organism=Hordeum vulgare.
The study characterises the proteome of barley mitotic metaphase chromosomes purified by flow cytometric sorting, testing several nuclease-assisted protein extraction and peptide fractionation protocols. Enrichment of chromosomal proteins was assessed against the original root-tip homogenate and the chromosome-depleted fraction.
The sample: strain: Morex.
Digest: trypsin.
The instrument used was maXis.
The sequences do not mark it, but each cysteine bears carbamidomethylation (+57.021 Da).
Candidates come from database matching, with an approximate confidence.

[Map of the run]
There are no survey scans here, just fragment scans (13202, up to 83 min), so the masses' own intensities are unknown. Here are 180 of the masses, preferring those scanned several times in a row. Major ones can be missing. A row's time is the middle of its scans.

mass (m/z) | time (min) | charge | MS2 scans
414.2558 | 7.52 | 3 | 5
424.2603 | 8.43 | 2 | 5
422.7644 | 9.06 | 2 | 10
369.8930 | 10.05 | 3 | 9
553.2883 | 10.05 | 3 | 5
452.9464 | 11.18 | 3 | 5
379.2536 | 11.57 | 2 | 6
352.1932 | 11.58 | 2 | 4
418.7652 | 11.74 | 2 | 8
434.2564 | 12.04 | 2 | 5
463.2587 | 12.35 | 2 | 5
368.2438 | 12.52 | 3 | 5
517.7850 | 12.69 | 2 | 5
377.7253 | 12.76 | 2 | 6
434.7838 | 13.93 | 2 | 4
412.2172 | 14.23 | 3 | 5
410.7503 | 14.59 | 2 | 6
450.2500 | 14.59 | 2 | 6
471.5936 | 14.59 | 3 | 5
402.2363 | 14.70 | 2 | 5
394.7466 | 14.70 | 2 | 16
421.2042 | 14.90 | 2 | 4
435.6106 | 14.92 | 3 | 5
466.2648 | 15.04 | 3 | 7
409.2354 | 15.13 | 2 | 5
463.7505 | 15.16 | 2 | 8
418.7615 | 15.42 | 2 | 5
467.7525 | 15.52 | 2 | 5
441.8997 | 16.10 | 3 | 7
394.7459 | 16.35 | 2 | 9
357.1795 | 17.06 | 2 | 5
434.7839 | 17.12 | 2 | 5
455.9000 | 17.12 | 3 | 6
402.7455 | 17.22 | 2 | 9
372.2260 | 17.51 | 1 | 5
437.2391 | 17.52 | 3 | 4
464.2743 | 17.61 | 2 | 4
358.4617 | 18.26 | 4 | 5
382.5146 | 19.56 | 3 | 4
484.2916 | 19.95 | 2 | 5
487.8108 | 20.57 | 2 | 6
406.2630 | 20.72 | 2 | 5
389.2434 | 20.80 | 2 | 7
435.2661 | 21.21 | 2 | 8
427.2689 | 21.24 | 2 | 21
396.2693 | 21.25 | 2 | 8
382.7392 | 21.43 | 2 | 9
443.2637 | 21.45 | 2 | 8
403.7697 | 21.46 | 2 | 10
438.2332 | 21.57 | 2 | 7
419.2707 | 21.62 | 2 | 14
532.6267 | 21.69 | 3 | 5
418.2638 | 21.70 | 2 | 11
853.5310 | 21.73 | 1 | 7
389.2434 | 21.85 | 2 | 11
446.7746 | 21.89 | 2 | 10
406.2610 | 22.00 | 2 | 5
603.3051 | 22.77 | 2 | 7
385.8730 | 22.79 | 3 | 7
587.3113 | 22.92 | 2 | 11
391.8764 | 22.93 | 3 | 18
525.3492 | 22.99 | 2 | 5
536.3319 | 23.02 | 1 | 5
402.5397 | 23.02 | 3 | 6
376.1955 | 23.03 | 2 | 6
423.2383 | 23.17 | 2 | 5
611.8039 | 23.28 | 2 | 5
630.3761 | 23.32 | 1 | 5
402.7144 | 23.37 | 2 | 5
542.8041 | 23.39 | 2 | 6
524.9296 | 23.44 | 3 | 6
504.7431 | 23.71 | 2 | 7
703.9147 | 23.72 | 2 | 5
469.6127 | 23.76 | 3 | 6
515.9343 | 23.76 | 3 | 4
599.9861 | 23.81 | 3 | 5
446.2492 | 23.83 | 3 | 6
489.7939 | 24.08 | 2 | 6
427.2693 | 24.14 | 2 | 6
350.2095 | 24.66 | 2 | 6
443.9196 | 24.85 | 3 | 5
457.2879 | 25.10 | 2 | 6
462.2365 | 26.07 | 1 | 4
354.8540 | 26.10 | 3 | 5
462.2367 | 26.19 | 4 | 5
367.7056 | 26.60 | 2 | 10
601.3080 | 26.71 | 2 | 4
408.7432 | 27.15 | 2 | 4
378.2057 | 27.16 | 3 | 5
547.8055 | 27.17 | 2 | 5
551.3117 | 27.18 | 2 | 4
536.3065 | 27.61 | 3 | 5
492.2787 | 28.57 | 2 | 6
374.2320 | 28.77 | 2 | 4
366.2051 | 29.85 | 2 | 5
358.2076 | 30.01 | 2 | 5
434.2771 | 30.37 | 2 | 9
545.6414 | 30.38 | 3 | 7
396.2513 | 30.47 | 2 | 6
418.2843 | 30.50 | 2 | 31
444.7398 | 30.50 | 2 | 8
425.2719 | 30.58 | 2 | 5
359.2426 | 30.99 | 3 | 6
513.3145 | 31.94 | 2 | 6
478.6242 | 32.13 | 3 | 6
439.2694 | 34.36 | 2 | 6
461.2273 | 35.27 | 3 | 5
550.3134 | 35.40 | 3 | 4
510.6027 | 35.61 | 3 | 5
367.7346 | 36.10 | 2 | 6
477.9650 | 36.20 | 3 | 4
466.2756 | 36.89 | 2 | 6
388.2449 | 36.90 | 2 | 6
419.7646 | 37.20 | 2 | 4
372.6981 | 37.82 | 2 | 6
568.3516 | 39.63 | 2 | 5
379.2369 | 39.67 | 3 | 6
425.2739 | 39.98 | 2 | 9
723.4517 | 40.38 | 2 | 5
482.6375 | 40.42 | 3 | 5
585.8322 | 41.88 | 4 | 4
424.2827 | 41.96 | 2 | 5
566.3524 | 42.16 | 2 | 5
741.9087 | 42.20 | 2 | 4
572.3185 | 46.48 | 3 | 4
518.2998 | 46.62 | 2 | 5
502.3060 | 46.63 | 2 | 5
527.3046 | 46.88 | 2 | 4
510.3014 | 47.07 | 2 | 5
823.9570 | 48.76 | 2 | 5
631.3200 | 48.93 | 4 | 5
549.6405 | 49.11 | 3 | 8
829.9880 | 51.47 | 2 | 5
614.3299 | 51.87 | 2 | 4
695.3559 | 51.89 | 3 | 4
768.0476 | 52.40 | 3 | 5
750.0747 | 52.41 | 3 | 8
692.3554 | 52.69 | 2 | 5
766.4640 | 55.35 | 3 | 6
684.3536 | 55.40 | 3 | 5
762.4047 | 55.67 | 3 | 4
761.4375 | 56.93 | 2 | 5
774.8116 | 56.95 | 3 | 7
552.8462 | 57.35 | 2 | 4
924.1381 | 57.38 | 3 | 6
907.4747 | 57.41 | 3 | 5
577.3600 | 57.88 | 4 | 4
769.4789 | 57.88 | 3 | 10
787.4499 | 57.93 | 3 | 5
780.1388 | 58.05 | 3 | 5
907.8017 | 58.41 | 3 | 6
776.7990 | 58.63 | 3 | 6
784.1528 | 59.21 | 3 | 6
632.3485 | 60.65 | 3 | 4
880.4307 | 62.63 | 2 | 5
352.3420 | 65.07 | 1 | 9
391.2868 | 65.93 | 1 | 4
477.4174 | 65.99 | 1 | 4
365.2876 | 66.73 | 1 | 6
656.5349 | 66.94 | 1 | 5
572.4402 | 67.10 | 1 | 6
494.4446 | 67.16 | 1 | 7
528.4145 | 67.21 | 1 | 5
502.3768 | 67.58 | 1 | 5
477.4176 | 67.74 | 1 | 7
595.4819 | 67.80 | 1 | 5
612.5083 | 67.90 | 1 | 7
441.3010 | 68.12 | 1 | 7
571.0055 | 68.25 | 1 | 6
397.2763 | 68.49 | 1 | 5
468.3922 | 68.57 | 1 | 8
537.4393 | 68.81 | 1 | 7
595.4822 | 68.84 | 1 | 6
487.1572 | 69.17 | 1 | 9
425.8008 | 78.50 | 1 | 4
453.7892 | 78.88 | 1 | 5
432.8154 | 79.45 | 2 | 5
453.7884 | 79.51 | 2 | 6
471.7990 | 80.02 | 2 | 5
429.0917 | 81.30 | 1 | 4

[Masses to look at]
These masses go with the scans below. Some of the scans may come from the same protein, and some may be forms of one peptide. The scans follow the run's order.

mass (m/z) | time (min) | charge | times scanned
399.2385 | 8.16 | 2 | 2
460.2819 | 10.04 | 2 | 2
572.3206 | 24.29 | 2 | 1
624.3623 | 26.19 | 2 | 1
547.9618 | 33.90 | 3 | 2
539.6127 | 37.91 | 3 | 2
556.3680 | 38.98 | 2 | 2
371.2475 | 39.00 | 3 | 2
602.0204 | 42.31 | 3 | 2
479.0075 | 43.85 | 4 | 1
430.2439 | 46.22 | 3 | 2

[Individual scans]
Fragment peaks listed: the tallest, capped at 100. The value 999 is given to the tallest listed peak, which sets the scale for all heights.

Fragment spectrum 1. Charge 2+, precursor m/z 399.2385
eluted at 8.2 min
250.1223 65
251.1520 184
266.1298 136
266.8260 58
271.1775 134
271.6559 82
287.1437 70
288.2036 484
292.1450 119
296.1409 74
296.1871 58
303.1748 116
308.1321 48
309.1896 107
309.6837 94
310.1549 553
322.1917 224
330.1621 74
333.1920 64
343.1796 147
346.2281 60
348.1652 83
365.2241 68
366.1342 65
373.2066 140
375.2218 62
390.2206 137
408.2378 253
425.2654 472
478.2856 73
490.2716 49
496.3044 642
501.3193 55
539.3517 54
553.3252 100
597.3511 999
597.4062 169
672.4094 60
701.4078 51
Marked peaks:
y2 +LR: 288.2036
y3 +H: 425.2654
y4 +A: 496.3044
y5 +T: 597.3511
b4: 373.2066
y2-NH3: 271.1775
y3-NH3: 408.2378
b6-H2O++: 303.1748
int(HL): 251.1520
int(TAH-H2O): 292.1450
int(TAH): 310.1549
int(AHL): 322.1917
Hits:
1) SLTAHLR | likely
Source protein: DNA replication licensing factor MCM7 (MCM7, A0A8I7B8E8), if the peptide is right

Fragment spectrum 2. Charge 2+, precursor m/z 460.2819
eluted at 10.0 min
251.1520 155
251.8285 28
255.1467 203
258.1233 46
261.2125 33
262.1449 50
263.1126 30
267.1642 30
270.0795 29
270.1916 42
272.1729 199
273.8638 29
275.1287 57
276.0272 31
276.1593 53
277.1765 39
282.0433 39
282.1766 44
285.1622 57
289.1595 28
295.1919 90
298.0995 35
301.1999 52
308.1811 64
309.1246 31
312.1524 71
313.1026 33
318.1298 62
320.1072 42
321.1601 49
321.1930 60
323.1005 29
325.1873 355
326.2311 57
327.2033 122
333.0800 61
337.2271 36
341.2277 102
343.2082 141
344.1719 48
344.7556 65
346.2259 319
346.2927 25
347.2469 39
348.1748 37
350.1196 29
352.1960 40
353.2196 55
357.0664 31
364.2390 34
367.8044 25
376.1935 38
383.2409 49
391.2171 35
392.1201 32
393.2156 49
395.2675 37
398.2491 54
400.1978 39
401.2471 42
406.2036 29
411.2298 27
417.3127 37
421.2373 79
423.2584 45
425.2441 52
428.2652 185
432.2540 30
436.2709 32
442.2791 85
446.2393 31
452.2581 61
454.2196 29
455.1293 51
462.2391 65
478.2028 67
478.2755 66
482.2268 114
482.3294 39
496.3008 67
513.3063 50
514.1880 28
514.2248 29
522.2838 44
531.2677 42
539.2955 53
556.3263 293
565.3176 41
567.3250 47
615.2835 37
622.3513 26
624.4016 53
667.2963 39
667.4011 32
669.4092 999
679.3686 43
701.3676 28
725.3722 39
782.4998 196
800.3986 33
Marked peaks:
y2 +PR: 272.1729
y3 +A: 343.2082
y4 +V: 442.2791
y5 +N: 556.3263
y6 +I: 669.4092
y7 +I: 782.4998
b2 +HI: 251.1520
b3 +I: 364.2390
b4 +N: 478.2755
y2-NH3: 255.1467
y4-NH3: 425.2441
y5-NH3: 539.2955
y7-NH3++: 383.2409
b3-H2O: 346.2259
int(INV): 327.2033
Hits:
1) HIINVAPR | confident
Source protein: DNA replication licensing factor MCM7 (MCM7, A0A8I7B8E8)

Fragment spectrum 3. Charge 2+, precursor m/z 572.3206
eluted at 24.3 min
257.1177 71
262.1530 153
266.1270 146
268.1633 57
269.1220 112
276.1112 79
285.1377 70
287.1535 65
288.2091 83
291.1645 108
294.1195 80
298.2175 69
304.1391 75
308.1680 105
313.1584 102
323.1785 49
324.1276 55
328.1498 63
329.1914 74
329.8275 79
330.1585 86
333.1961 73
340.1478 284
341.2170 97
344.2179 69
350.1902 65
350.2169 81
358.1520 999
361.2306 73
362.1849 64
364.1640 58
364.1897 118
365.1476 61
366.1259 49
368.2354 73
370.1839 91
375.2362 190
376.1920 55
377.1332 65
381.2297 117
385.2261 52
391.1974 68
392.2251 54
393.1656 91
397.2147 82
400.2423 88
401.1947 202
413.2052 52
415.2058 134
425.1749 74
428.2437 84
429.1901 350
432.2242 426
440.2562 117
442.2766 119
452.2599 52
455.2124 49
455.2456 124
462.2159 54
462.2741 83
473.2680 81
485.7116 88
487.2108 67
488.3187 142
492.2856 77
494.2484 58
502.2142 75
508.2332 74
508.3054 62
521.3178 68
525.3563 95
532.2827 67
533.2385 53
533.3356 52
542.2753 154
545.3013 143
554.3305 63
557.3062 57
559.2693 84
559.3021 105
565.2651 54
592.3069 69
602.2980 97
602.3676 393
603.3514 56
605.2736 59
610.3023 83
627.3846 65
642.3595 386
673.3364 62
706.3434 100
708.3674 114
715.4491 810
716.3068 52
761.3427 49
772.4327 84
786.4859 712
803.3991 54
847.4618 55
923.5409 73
Marked peaks:
y2 +SR: 262.1530
y3 +I: 375.2362
y4 +L: 488.3187
y5 +N: 602.3676
y6 +L: 715.4491
y7 +A: 786.4859
y8 +H: 923.5409
y8++: 462.2741
b3 +YGH: 358.1520
b4 +A: 429.1901
b5 +L: 542.2753
a3: 330.1585
a4: 401.1947
int(GHA): 266.1270
int(LNL): 341.2170
Hits:
1) YGHALNLISR | confident
Source protein: DNA replication licensing factor MCM7 (MCM7, A0A8I7B8E8)

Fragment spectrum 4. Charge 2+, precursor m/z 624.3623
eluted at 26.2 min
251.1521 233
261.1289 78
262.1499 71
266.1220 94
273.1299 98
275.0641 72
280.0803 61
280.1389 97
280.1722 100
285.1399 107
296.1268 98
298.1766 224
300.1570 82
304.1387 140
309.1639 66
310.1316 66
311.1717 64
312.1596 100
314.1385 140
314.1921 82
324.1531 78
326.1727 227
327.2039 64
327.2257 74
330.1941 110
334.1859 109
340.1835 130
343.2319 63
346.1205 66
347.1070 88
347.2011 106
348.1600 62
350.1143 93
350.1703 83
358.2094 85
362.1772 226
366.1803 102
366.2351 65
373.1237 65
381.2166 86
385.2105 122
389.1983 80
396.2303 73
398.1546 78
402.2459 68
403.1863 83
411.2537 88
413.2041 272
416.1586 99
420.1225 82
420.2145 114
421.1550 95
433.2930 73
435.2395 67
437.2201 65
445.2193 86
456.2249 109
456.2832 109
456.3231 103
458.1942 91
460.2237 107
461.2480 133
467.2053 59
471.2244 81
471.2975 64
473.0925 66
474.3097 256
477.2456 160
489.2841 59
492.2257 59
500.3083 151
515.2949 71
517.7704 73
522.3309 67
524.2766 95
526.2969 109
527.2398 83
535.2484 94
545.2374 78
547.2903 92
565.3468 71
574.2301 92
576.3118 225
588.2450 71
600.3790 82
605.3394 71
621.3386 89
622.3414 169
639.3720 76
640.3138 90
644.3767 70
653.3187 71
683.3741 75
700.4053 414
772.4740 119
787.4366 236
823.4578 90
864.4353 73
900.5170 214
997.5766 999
Marked peaks:
y2 +SR: 262.1499
y4 +VI: 474.3097
y6 +PE: 700.4053
y7 +S: 787.4366
y8 +L: 900.5170
y9 +P: 997.5766
b2 +LH: 251.1521
y3-NH3: 358.2094
y6-NH3: 683.3741
y7-H2O++: 385.2105
b3-H2O: 330.1941
int(SPE-H2O): 296.1268
int(PLS): 298.1766
int(SPE): 314.1385
int(PEV): 326.1727
int(SPEV): 413.2041
int(HPLS): 435.2395
int(PLSPE): 524.2766
Hits:
1) LHPLSPEVISR | confident
Source protein: protein-synthesizing GTPase (F2ELA8)

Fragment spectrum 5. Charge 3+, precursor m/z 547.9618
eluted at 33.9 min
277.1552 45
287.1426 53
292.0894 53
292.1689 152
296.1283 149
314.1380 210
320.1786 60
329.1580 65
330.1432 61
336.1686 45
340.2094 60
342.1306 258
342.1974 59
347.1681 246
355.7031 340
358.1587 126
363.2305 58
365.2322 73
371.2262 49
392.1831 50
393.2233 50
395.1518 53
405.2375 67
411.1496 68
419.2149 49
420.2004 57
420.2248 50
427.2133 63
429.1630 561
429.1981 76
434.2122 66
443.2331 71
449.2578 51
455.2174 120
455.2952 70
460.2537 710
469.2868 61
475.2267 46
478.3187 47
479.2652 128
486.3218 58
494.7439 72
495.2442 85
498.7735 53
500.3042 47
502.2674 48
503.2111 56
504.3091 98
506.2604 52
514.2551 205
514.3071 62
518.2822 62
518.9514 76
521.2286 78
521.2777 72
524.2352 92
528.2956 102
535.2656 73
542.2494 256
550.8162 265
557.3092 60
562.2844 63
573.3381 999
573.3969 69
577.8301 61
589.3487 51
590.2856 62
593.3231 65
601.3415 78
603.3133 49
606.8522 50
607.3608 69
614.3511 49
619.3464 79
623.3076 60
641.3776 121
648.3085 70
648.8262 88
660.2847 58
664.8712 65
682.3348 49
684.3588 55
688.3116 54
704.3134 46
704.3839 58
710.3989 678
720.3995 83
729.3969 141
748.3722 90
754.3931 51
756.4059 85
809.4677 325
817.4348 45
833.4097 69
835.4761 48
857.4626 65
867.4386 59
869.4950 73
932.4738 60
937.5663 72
Marked peaks:
y3 +DGR: 347.1681
y4 +I: 460.2537
y5 +L: 573.3381
y6 +H: 710.3989
y6++: 355.7031
y7 +V: 809.4677
y7++: 405.2375
y8 +K: 937.5663
y8++: 469.2868
y9++ +Y: 550.8162
y10++ +I: 607.3608
y11++ +D: 664.8712
y12++ +E: 729.3969
y13+++ +P: 518.9514
b3 +SPE: 314.1380
b4 +D: 429.1630
b5 +I: 542.2494
b7 +YK: 833.4097
b8 +V: 932.4738
b9++ +H: 535.2656
y3-H2O: 329.1580
y3-NH3: 330.1432
y4-NH3: 443.2331
y12-H2O++: 720.3995
b3-H2O: 296.1283
b4-H2O: 411.1496
b5-H2O: 524.2352
a5: 514.2551
int(IY): 277.1552
int(YK): 292.1689
int(PED): 342.1306
int(KVH): 365.2322
int(DIY): 392.1831
int(PEDI): 455.2174
int(KVHL): 478.3187
int(HLID): 479.2652
int(EDIY): 521.2286
int(YKVH): 528.2956
Hits:
1) SPEDIYKVHLIDGR | confident
Source protein: 26S proteasome non-ATPase regulatory subunit 2 homolog (LOC123403294, F2DQ10)

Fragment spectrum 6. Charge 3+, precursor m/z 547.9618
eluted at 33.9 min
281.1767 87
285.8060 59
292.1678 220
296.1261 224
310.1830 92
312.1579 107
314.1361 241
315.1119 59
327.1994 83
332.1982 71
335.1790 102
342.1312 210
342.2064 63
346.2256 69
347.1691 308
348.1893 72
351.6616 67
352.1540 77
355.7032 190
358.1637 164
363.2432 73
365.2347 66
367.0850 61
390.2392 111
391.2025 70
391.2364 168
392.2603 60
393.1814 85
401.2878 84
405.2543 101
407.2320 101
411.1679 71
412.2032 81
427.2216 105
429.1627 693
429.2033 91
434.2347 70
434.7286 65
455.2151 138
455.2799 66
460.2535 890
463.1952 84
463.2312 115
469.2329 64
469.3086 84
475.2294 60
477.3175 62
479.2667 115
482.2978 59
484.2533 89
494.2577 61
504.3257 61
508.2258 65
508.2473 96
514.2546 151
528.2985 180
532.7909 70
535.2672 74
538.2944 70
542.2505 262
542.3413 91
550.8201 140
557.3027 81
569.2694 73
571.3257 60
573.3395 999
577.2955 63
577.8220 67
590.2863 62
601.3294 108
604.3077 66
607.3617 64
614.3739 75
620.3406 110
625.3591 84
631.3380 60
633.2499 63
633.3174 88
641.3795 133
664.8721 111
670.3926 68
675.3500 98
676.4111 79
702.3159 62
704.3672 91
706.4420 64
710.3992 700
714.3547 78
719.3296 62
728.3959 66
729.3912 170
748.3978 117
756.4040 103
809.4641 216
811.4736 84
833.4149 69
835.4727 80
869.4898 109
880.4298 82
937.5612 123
The same precursor as scan 5 and at about the same time. The peaks in common include scan 5's y6, y6++, y7, y8, y9++, y10++, y11++ and y12++.
Marked peaks:
y3 +DGR: 347.1691
y4 +I: 460.2535
y5 +L: 573.3395
y6 +H: 710.3992
y6++: 355.7032
y7 +V: 809.4641
y8 +K: 937.5612
y9++ +Y: 550.8201
y10++ +I: 607.3617
y11++ +D: 664.8721
y12++ +E: 729.3912
b3 +SPE: 314.1361
b4 +D: 429.1627
b5 +I: 542.2505
b7 +YK: 833.4149
b9++ +VH: 535.2672
b3-H2O: 296.1261
a5: 514.2546
int(YK): 292.1678
int(PED): 342.1312
int(LID): 342.2064
int(EDI): 358.1637
int(YKV): 391.2364
int(IYK): 405.2543
int(PEDI): 455.2151
int(HLID): 479.2667
int(YKVH): 528.2985
Hits:
1) SPEDIYKVHLIDGR | confident
Source protein: 26S proteasome non-ATPase regulatory subunit 2 homolog (LOC123403294, F2DQ10)

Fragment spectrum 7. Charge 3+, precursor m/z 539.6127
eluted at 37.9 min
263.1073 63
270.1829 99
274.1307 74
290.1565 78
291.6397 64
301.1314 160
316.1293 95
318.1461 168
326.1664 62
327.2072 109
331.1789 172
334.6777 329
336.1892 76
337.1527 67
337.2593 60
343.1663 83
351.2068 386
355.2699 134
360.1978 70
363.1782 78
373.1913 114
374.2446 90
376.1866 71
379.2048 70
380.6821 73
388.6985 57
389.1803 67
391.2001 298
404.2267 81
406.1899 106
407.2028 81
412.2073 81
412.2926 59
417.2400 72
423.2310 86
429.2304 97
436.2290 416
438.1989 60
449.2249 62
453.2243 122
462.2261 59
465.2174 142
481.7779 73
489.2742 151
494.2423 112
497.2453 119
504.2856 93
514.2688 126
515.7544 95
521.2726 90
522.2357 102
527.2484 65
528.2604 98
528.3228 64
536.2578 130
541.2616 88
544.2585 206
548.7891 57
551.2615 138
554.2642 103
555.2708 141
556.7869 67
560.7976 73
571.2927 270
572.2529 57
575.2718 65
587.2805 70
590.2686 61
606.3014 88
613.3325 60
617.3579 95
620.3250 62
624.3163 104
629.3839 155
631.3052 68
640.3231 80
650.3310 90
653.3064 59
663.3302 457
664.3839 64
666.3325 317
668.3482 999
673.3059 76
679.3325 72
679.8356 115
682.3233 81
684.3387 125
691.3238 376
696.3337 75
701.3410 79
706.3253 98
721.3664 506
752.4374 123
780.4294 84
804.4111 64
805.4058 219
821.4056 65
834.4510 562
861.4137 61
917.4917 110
Marked peaks: none made
Hits: unknown

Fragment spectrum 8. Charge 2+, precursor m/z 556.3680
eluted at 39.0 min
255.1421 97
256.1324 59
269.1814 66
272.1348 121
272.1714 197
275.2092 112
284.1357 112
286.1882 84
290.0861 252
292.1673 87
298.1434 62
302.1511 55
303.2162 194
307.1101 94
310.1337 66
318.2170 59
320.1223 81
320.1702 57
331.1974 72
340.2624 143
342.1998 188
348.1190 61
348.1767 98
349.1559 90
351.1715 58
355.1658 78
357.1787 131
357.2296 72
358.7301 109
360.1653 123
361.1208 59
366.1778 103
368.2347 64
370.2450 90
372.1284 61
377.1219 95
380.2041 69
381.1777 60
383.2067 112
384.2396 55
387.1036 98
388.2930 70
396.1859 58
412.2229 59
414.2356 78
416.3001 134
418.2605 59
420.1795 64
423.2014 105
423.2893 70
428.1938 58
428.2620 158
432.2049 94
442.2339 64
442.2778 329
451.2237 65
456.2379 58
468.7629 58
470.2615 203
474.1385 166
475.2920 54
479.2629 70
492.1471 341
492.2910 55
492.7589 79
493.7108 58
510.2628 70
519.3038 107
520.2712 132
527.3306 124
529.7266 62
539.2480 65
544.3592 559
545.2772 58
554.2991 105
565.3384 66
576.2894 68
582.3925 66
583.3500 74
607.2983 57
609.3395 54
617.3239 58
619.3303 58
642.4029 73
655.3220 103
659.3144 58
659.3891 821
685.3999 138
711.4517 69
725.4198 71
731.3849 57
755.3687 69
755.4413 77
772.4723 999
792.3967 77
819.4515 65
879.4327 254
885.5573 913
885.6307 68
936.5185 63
Marked peaks:
y2 +KR: 303.2162
y3 +I: 416.3001
y4 +Q: 544.3592
y5 +D: 659.3891
y6 +L: 772.4723
y7 +I: 885.5573
b3 +LII: 340.2624
y2-NH3: 286.1882
y4-NH3: 527.3306
y6-NH3: 755.4413
int(LDQ): 357.1787
int(QIK): 370.2450
int(ILDQ): 470.2615
Hits:
1) LIILDQIKR | confident
Source protein: Predicted protein (LOC123442535, F2CYA1)

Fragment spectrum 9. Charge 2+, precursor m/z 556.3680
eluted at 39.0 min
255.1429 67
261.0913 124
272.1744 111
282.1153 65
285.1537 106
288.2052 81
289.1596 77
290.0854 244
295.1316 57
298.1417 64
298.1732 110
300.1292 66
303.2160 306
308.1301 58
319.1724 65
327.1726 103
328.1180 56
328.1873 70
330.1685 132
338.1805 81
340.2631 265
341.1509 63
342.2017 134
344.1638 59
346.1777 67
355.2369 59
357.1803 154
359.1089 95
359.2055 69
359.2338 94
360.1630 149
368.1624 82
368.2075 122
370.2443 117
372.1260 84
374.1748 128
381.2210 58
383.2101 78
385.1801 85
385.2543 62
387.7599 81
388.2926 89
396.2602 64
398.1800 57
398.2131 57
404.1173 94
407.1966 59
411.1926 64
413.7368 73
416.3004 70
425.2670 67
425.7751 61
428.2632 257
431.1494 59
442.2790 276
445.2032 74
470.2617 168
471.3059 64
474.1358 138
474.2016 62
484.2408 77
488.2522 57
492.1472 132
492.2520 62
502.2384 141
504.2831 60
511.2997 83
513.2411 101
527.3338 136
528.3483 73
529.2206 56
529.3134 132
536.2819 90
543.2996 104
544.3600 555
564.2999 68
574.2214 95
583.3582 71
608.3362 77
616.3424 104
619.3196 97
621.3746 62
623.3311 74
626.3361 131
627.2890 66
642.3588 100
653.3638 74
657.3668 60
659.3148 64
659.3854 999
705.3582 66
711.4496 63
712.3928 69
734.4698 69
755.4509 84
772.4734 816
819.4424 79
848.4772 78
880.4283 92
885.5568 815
Same precursor as scan 8 and at about the same time. Shared peaks include scan 8's b3, y2, y3, y4, y5, y6 and y7.
Marked peaks:
y2 +KR: 303.2160
y3 +I: 416.3004
y4 +Q: 544.3600
y5 +D: 659.3854
y6 +L: 772.4734
y7 +I: 885.5568
b3 +LII: 340.2631
y4-NH3: 527.3338
y5-NH3: 642.3588
y6-NH3: 755.4509
int(ILD): 342.2017
int(LDQ): 357.1803
int(QIK): 370.2443
int(ILDQ): 470.2617
Hits:
1) LIILDQIKR | confident
Source protein: Predicted protein (LOC123442535, F2CYA1)

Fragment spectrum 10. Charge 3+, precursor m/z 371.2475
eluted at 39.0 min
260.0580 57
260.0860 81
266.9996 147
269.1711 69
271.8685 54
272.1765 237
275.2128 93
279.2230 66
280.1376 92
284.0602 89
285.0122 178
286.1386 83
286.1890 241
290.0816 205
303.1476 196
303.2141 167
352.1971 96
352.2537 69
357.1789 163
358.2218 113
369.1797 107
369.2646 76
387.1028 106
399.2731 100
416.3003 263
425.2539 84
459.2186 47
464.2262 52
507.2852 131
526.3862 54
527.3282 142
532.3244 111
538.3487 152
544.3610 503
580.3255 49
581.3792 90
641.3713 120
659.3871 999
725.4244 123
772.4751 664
The same neutral mass as scan 8, in a different charge state and at about the same time. The peaks in common include that scan's y2, y3, y4, y5 and y6.
Marked peaks:
y2 +KR: 303.2141
y3 +I: 416.3003
y4 +Q: 544.3610
y5 +D: 659.3871
y6 +L: 772.4751
y2-NH3: 286.1890
y3-NH3: 399.2731
y4-NH3: 527.3282
y5-H2O: 641.3713
int(LDQ): 357.1789
Hits:
1) LIILDQIKR | confident
Source protein: Predicted protein (LOC123442535, F2CYA1)

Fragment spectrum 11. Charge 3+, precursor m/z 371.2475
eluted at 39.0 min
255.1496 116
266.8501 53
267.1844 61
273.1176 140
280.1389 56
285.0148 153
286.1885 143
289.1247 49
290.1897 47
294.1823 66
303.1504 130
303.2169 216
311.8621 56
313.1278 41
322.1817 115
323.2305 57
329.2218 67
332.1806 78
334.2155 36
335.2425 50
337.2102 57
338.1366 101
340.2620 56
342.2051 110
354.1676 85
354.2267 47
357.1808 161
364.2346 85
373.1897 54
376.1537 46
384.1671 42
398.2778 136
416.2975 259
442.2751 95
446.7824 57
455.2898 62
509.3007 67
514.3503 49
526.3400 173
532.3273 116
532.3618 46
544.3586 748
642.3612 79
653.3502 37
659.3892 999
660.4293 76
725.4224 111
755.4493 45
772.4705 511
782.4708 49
The same precursor as scan 10 and at about the same time. Recurring here: that scan's y2, y3, y4, y5 and y6.
Marked peaks:
y2 +KR: 303.2169
y3 +I: 416.2975
y4 +Q: 544.3586
y5 +D: 659.3892
y6 +L: 772.4705
b3 +LII: 340.2620
y2-NH3: 286.1885
y5-NH3: 642.3612
y6-NH3: 755.4493
int(ILD): 342.2051
int(LDQ): 357.1808
int(IILD): 455.2898
Hits:
1) LIILDQIKR | confident
Source protein: Predicted protein (LOC123442535, F2CYA1)

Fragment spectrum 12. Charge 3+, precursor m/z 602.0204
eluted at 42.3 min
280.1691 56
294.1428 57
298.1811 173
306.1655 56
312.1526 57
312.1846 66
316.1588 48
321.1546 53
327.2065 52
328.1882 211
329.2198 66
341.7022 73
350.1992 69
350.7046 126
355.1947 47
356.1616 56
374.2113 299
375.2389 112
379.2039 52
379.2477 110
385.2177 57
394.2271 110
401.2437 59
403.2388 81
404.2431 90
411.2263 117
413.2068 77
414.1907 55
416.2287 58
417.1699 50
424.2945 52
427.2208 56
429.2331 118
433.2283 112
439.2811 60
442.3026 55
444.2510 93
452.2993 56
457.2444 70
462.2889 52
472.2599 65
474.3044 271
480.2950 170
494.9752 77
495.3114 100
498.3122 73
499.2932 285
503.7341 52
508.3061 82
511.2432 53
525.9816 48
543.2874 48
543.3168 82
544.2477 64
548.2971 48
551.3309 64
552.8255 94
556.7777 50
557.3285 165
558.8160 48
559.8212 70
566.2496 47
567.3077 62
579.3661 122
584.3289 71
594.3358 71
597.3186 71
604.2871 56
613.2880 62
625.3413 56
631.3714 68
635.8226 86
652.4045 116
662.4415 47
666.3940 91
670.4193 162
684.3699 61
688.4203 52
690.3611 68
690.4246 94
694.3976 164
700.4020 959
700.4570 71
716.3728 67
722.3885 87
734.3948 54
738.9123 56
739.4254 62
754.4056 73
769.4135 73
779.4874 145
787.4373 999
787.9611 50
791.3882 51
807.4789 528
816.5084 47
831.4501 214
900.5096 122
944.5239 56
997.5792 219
Compared with scan 4, the neutral mass is about 556.33 Da heavier. The peaks in common include scan 4's y4, y6, y7, y8 and y9. Moved by the same mass: scan 4's b2 to 807.4789 (b7 here).
Marked peaks:
y3 +ISR: 375.2389
y4 +V: 474.3044
y6 +PE: 700.4020
y6++: 350.7046
y7 +S: 787.4373
y8 +L: 900.5096
y9 +P: 997.5792
y9++: 499.2932
y14+++: 525.9816
b3 +LDV: 328.1882
b4 +T: 429.2331
b5 +K: 557.3285
b6 +L: 670.4193
b7 +H: 807.4789
b7++: 404.2431
b10++ +PLS: 552.8255
y6-H2O++: 341.7022
y7-H2O: 769.4135
y7-H2O++: 385.2177
y10-H2O++: 558.8160
b4-H2O: 411.2263
b6-H2O: 652.4045
b8-NH3++: 444.2510
a4: 401.2437
int(VTK): 329.2198
int(KLH): 379.2477
int(SPEV): 413.2068
int(LSPE): 427.2208
int(VTKL): 442.3026
int(TKLH): 480.2950
Hits:
1) LDVTKLHPLSPEVISR | confident
Source protein: protein-synthesizing GTPase (F2ELA8)

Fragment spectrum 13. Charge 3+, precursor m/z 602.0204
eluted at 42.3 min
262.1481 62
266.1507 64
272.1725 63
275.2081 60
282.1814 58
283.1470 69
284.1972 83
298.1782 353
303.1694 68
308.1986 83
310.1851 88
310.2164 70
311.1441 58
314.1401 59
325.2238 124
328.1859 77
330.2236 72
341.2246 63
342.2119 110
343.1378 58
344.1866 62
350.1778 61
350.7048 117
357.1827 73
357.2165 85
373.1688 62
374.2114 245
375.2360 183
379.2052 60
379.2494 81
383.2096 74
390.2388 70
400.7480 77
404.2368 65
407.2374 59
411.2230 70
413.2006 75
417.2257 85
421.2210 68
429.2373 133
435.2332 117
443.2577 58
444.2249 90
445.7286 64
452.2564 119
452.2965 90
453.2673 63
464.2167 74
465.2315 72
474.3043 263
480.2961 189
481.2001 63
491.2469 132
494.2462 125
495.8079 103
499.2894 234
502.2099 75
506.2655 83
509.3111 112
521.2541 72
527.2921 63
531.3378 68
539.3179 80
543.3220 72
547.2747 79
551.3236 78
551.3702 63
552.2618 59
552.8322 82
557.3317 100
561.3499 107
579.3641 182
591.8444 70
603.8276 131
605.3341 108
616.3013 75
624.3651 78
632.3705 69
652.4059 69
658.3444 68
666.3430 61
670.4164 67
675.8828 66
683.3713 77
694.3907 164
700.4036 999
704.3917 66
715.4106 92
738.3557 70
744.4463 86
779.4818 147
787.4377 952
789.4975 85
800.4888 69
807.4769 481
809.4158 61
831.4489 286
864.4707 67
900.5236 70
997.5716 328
The same precursor as scan 12 and at about the same time. Shared peaks include scan 12's y3, y4, y6, y6++, y7, y8, y9 and y9++.
Marked peaks:
y2 +SR: 262.1481
y3 +I: 375.2360
y4 +V: 474.3043
y6 +PE: 700.4036
y6++: 350.7048
y7 +S: 787.4377
y8 +L: 900.5236
y9 +P: 997.5716
y9++: 499.2894
y11++ +LH: 624.3651
b3 +LDV: 328.1859
b4 +T: 429.2373
b5 +K: 557.3317
b6 +L: 670.4164
b7 +H: 807.4769
b7++: 404.2368
b9++ +PL: 509.3111
b10++ +S: 552.8322
b13++ +PEV: 715.4106
y6-NH3: 683.3713
b4-H2O: 411.2230
b5-H2O: 539.3179
b6-H2O: 652.4059
a7: 779.4818
int(PLS): 298.1782
int(KLH): 379.2494
int(TKLH): 480.2961
Hits:
1) LDVTKLHPLSPEVISR | confident
Source protein: protein-synthesizing GTPase (F2ELA8)

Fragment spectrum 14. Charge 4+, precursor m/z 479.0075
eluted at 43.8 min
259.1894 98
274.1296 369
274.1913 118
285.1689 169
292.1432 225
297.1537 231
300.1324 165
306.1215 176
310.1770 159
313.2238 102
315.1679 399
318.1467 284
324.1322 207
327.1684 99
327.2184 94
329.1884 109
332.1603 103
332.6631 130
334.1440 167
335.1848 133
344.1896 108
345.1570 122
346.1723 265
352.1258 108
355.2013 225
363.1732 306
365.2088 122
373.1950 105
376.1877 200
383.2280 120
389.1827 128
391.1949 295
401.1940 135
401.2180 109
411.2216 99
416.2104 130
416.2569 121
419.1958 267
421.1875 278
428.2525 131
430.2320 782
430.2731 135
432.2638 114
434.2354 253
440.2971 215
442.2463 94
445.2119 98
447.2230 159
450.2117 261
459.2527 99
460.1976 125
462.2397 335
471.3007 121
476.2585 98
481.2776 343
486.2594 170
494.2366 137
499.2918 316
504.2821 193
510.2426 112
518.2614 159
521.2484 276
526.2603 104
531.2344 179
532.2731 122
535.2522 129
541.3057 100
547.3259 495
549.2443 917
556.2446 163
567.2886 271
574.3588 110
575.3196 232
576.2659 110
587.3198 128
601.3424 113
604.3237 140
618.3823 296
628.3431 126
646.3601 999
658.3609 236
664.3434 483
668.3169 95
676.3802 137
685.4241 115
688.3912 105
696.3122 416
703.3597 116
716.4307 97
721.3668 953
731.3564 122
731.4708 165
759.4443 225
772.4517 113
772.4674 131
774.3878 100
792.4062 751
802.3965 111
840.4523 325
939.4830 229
Marked peaks:
y4: 430.2320
y5 +H: 567.2886
y6 +P: 664.3434
y7 +G: 721.3668
y8 +A: 792.4062
y9 +F: 939.4830
b5: 499.2918
b6 +F: 646.3601
b7 +L: 759.4443
y3-H2O: 355.2013
y7-H2O: 703.3597
y8-H2O: 774.3878
y10-H2O++: 518.2614
b5-H2O: 481.2776
b6-H2O: 628.3431
b6-NH3++: 315.1679
int(GPH): 292.1432
int(HGE-H2O): 306.1215
int(LAK): 313.2238
int(HGE): 324.1322
int(DFL): 376.1877
int(PHGE): 421.1875
int(LAKD): 428.2525
int(AKDF): 462.2397
int(KDFL): 504.2821
Hits:
1) ALAKDFLTNFAGPHGEPK | confident
Source protein: DNA replication licensing factor MCM7 (MCM7, A0A8I7B8E8)

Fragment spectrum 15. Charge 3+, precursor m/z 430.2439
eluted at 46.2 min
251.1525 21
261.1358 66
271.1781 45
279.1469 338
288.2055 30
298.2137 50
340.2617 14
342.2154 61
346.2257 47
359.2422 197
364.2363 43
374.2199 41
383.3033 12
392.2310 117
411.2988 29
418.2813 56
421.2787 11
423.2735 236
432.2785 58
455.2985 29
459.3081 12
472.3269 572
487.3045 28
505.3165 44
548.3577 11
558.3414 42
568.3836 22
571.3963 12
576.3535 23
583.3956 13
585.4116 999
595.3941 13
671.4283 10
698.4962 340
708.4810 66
Marked peaks: none made
Hits: unidentified

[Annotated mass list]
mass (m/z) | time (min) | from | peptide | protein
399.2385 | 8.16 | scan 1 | SLTAHLR (uncertain) | MCM7, if the peptide is right
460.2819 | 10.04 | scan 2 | HIINVAPR | MCM7
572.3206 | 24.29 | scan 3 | YGHALNLISR | MCM7
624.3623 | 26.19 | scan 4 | LHPLSPEVISR | protein-synthesizing GTPase (F2ELA8)
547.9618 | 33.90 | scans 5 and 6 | SPEDIYKVHLIDGR | 26S proteasome non-ATPase regulatory subunit 2 homolog (F2DQ10)
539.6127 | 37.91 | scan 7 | unlabelled | -
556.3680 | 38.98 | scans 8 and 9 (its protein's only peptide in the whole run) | LIILDQIKR | Predicted protein (F2CYA1) (rests on one peptide)
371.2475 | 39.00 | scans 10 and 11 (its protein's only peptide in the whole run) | LIILDQIKR | Predicted protein (F2CYA1) (rests on one peptide)
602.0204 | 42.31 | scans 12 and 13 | LDVTKLHPLSPEVISR | protein-synthesizing GTPase (F2ELA8)
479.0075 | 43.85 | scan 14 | ALAKDFLTNFAGPHGEPK | MCM7
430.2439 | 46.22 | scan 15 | unlabelled | -

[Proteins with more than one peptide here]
- Scans 2, 3 and 14: 3 peptides of DNA replication licensing factor MCM7 (MCM7, A0A8I7B8E8). These scans cover residues 15-32, 394-401 and 680-689 of its 724 residues. Scan 1 may belong here too.
- Scans 4, 12 and 13: 2 peptides of protein-synthesizing GTPase (F2ELA8). These scans cover residues 14-29 of its 464 residues.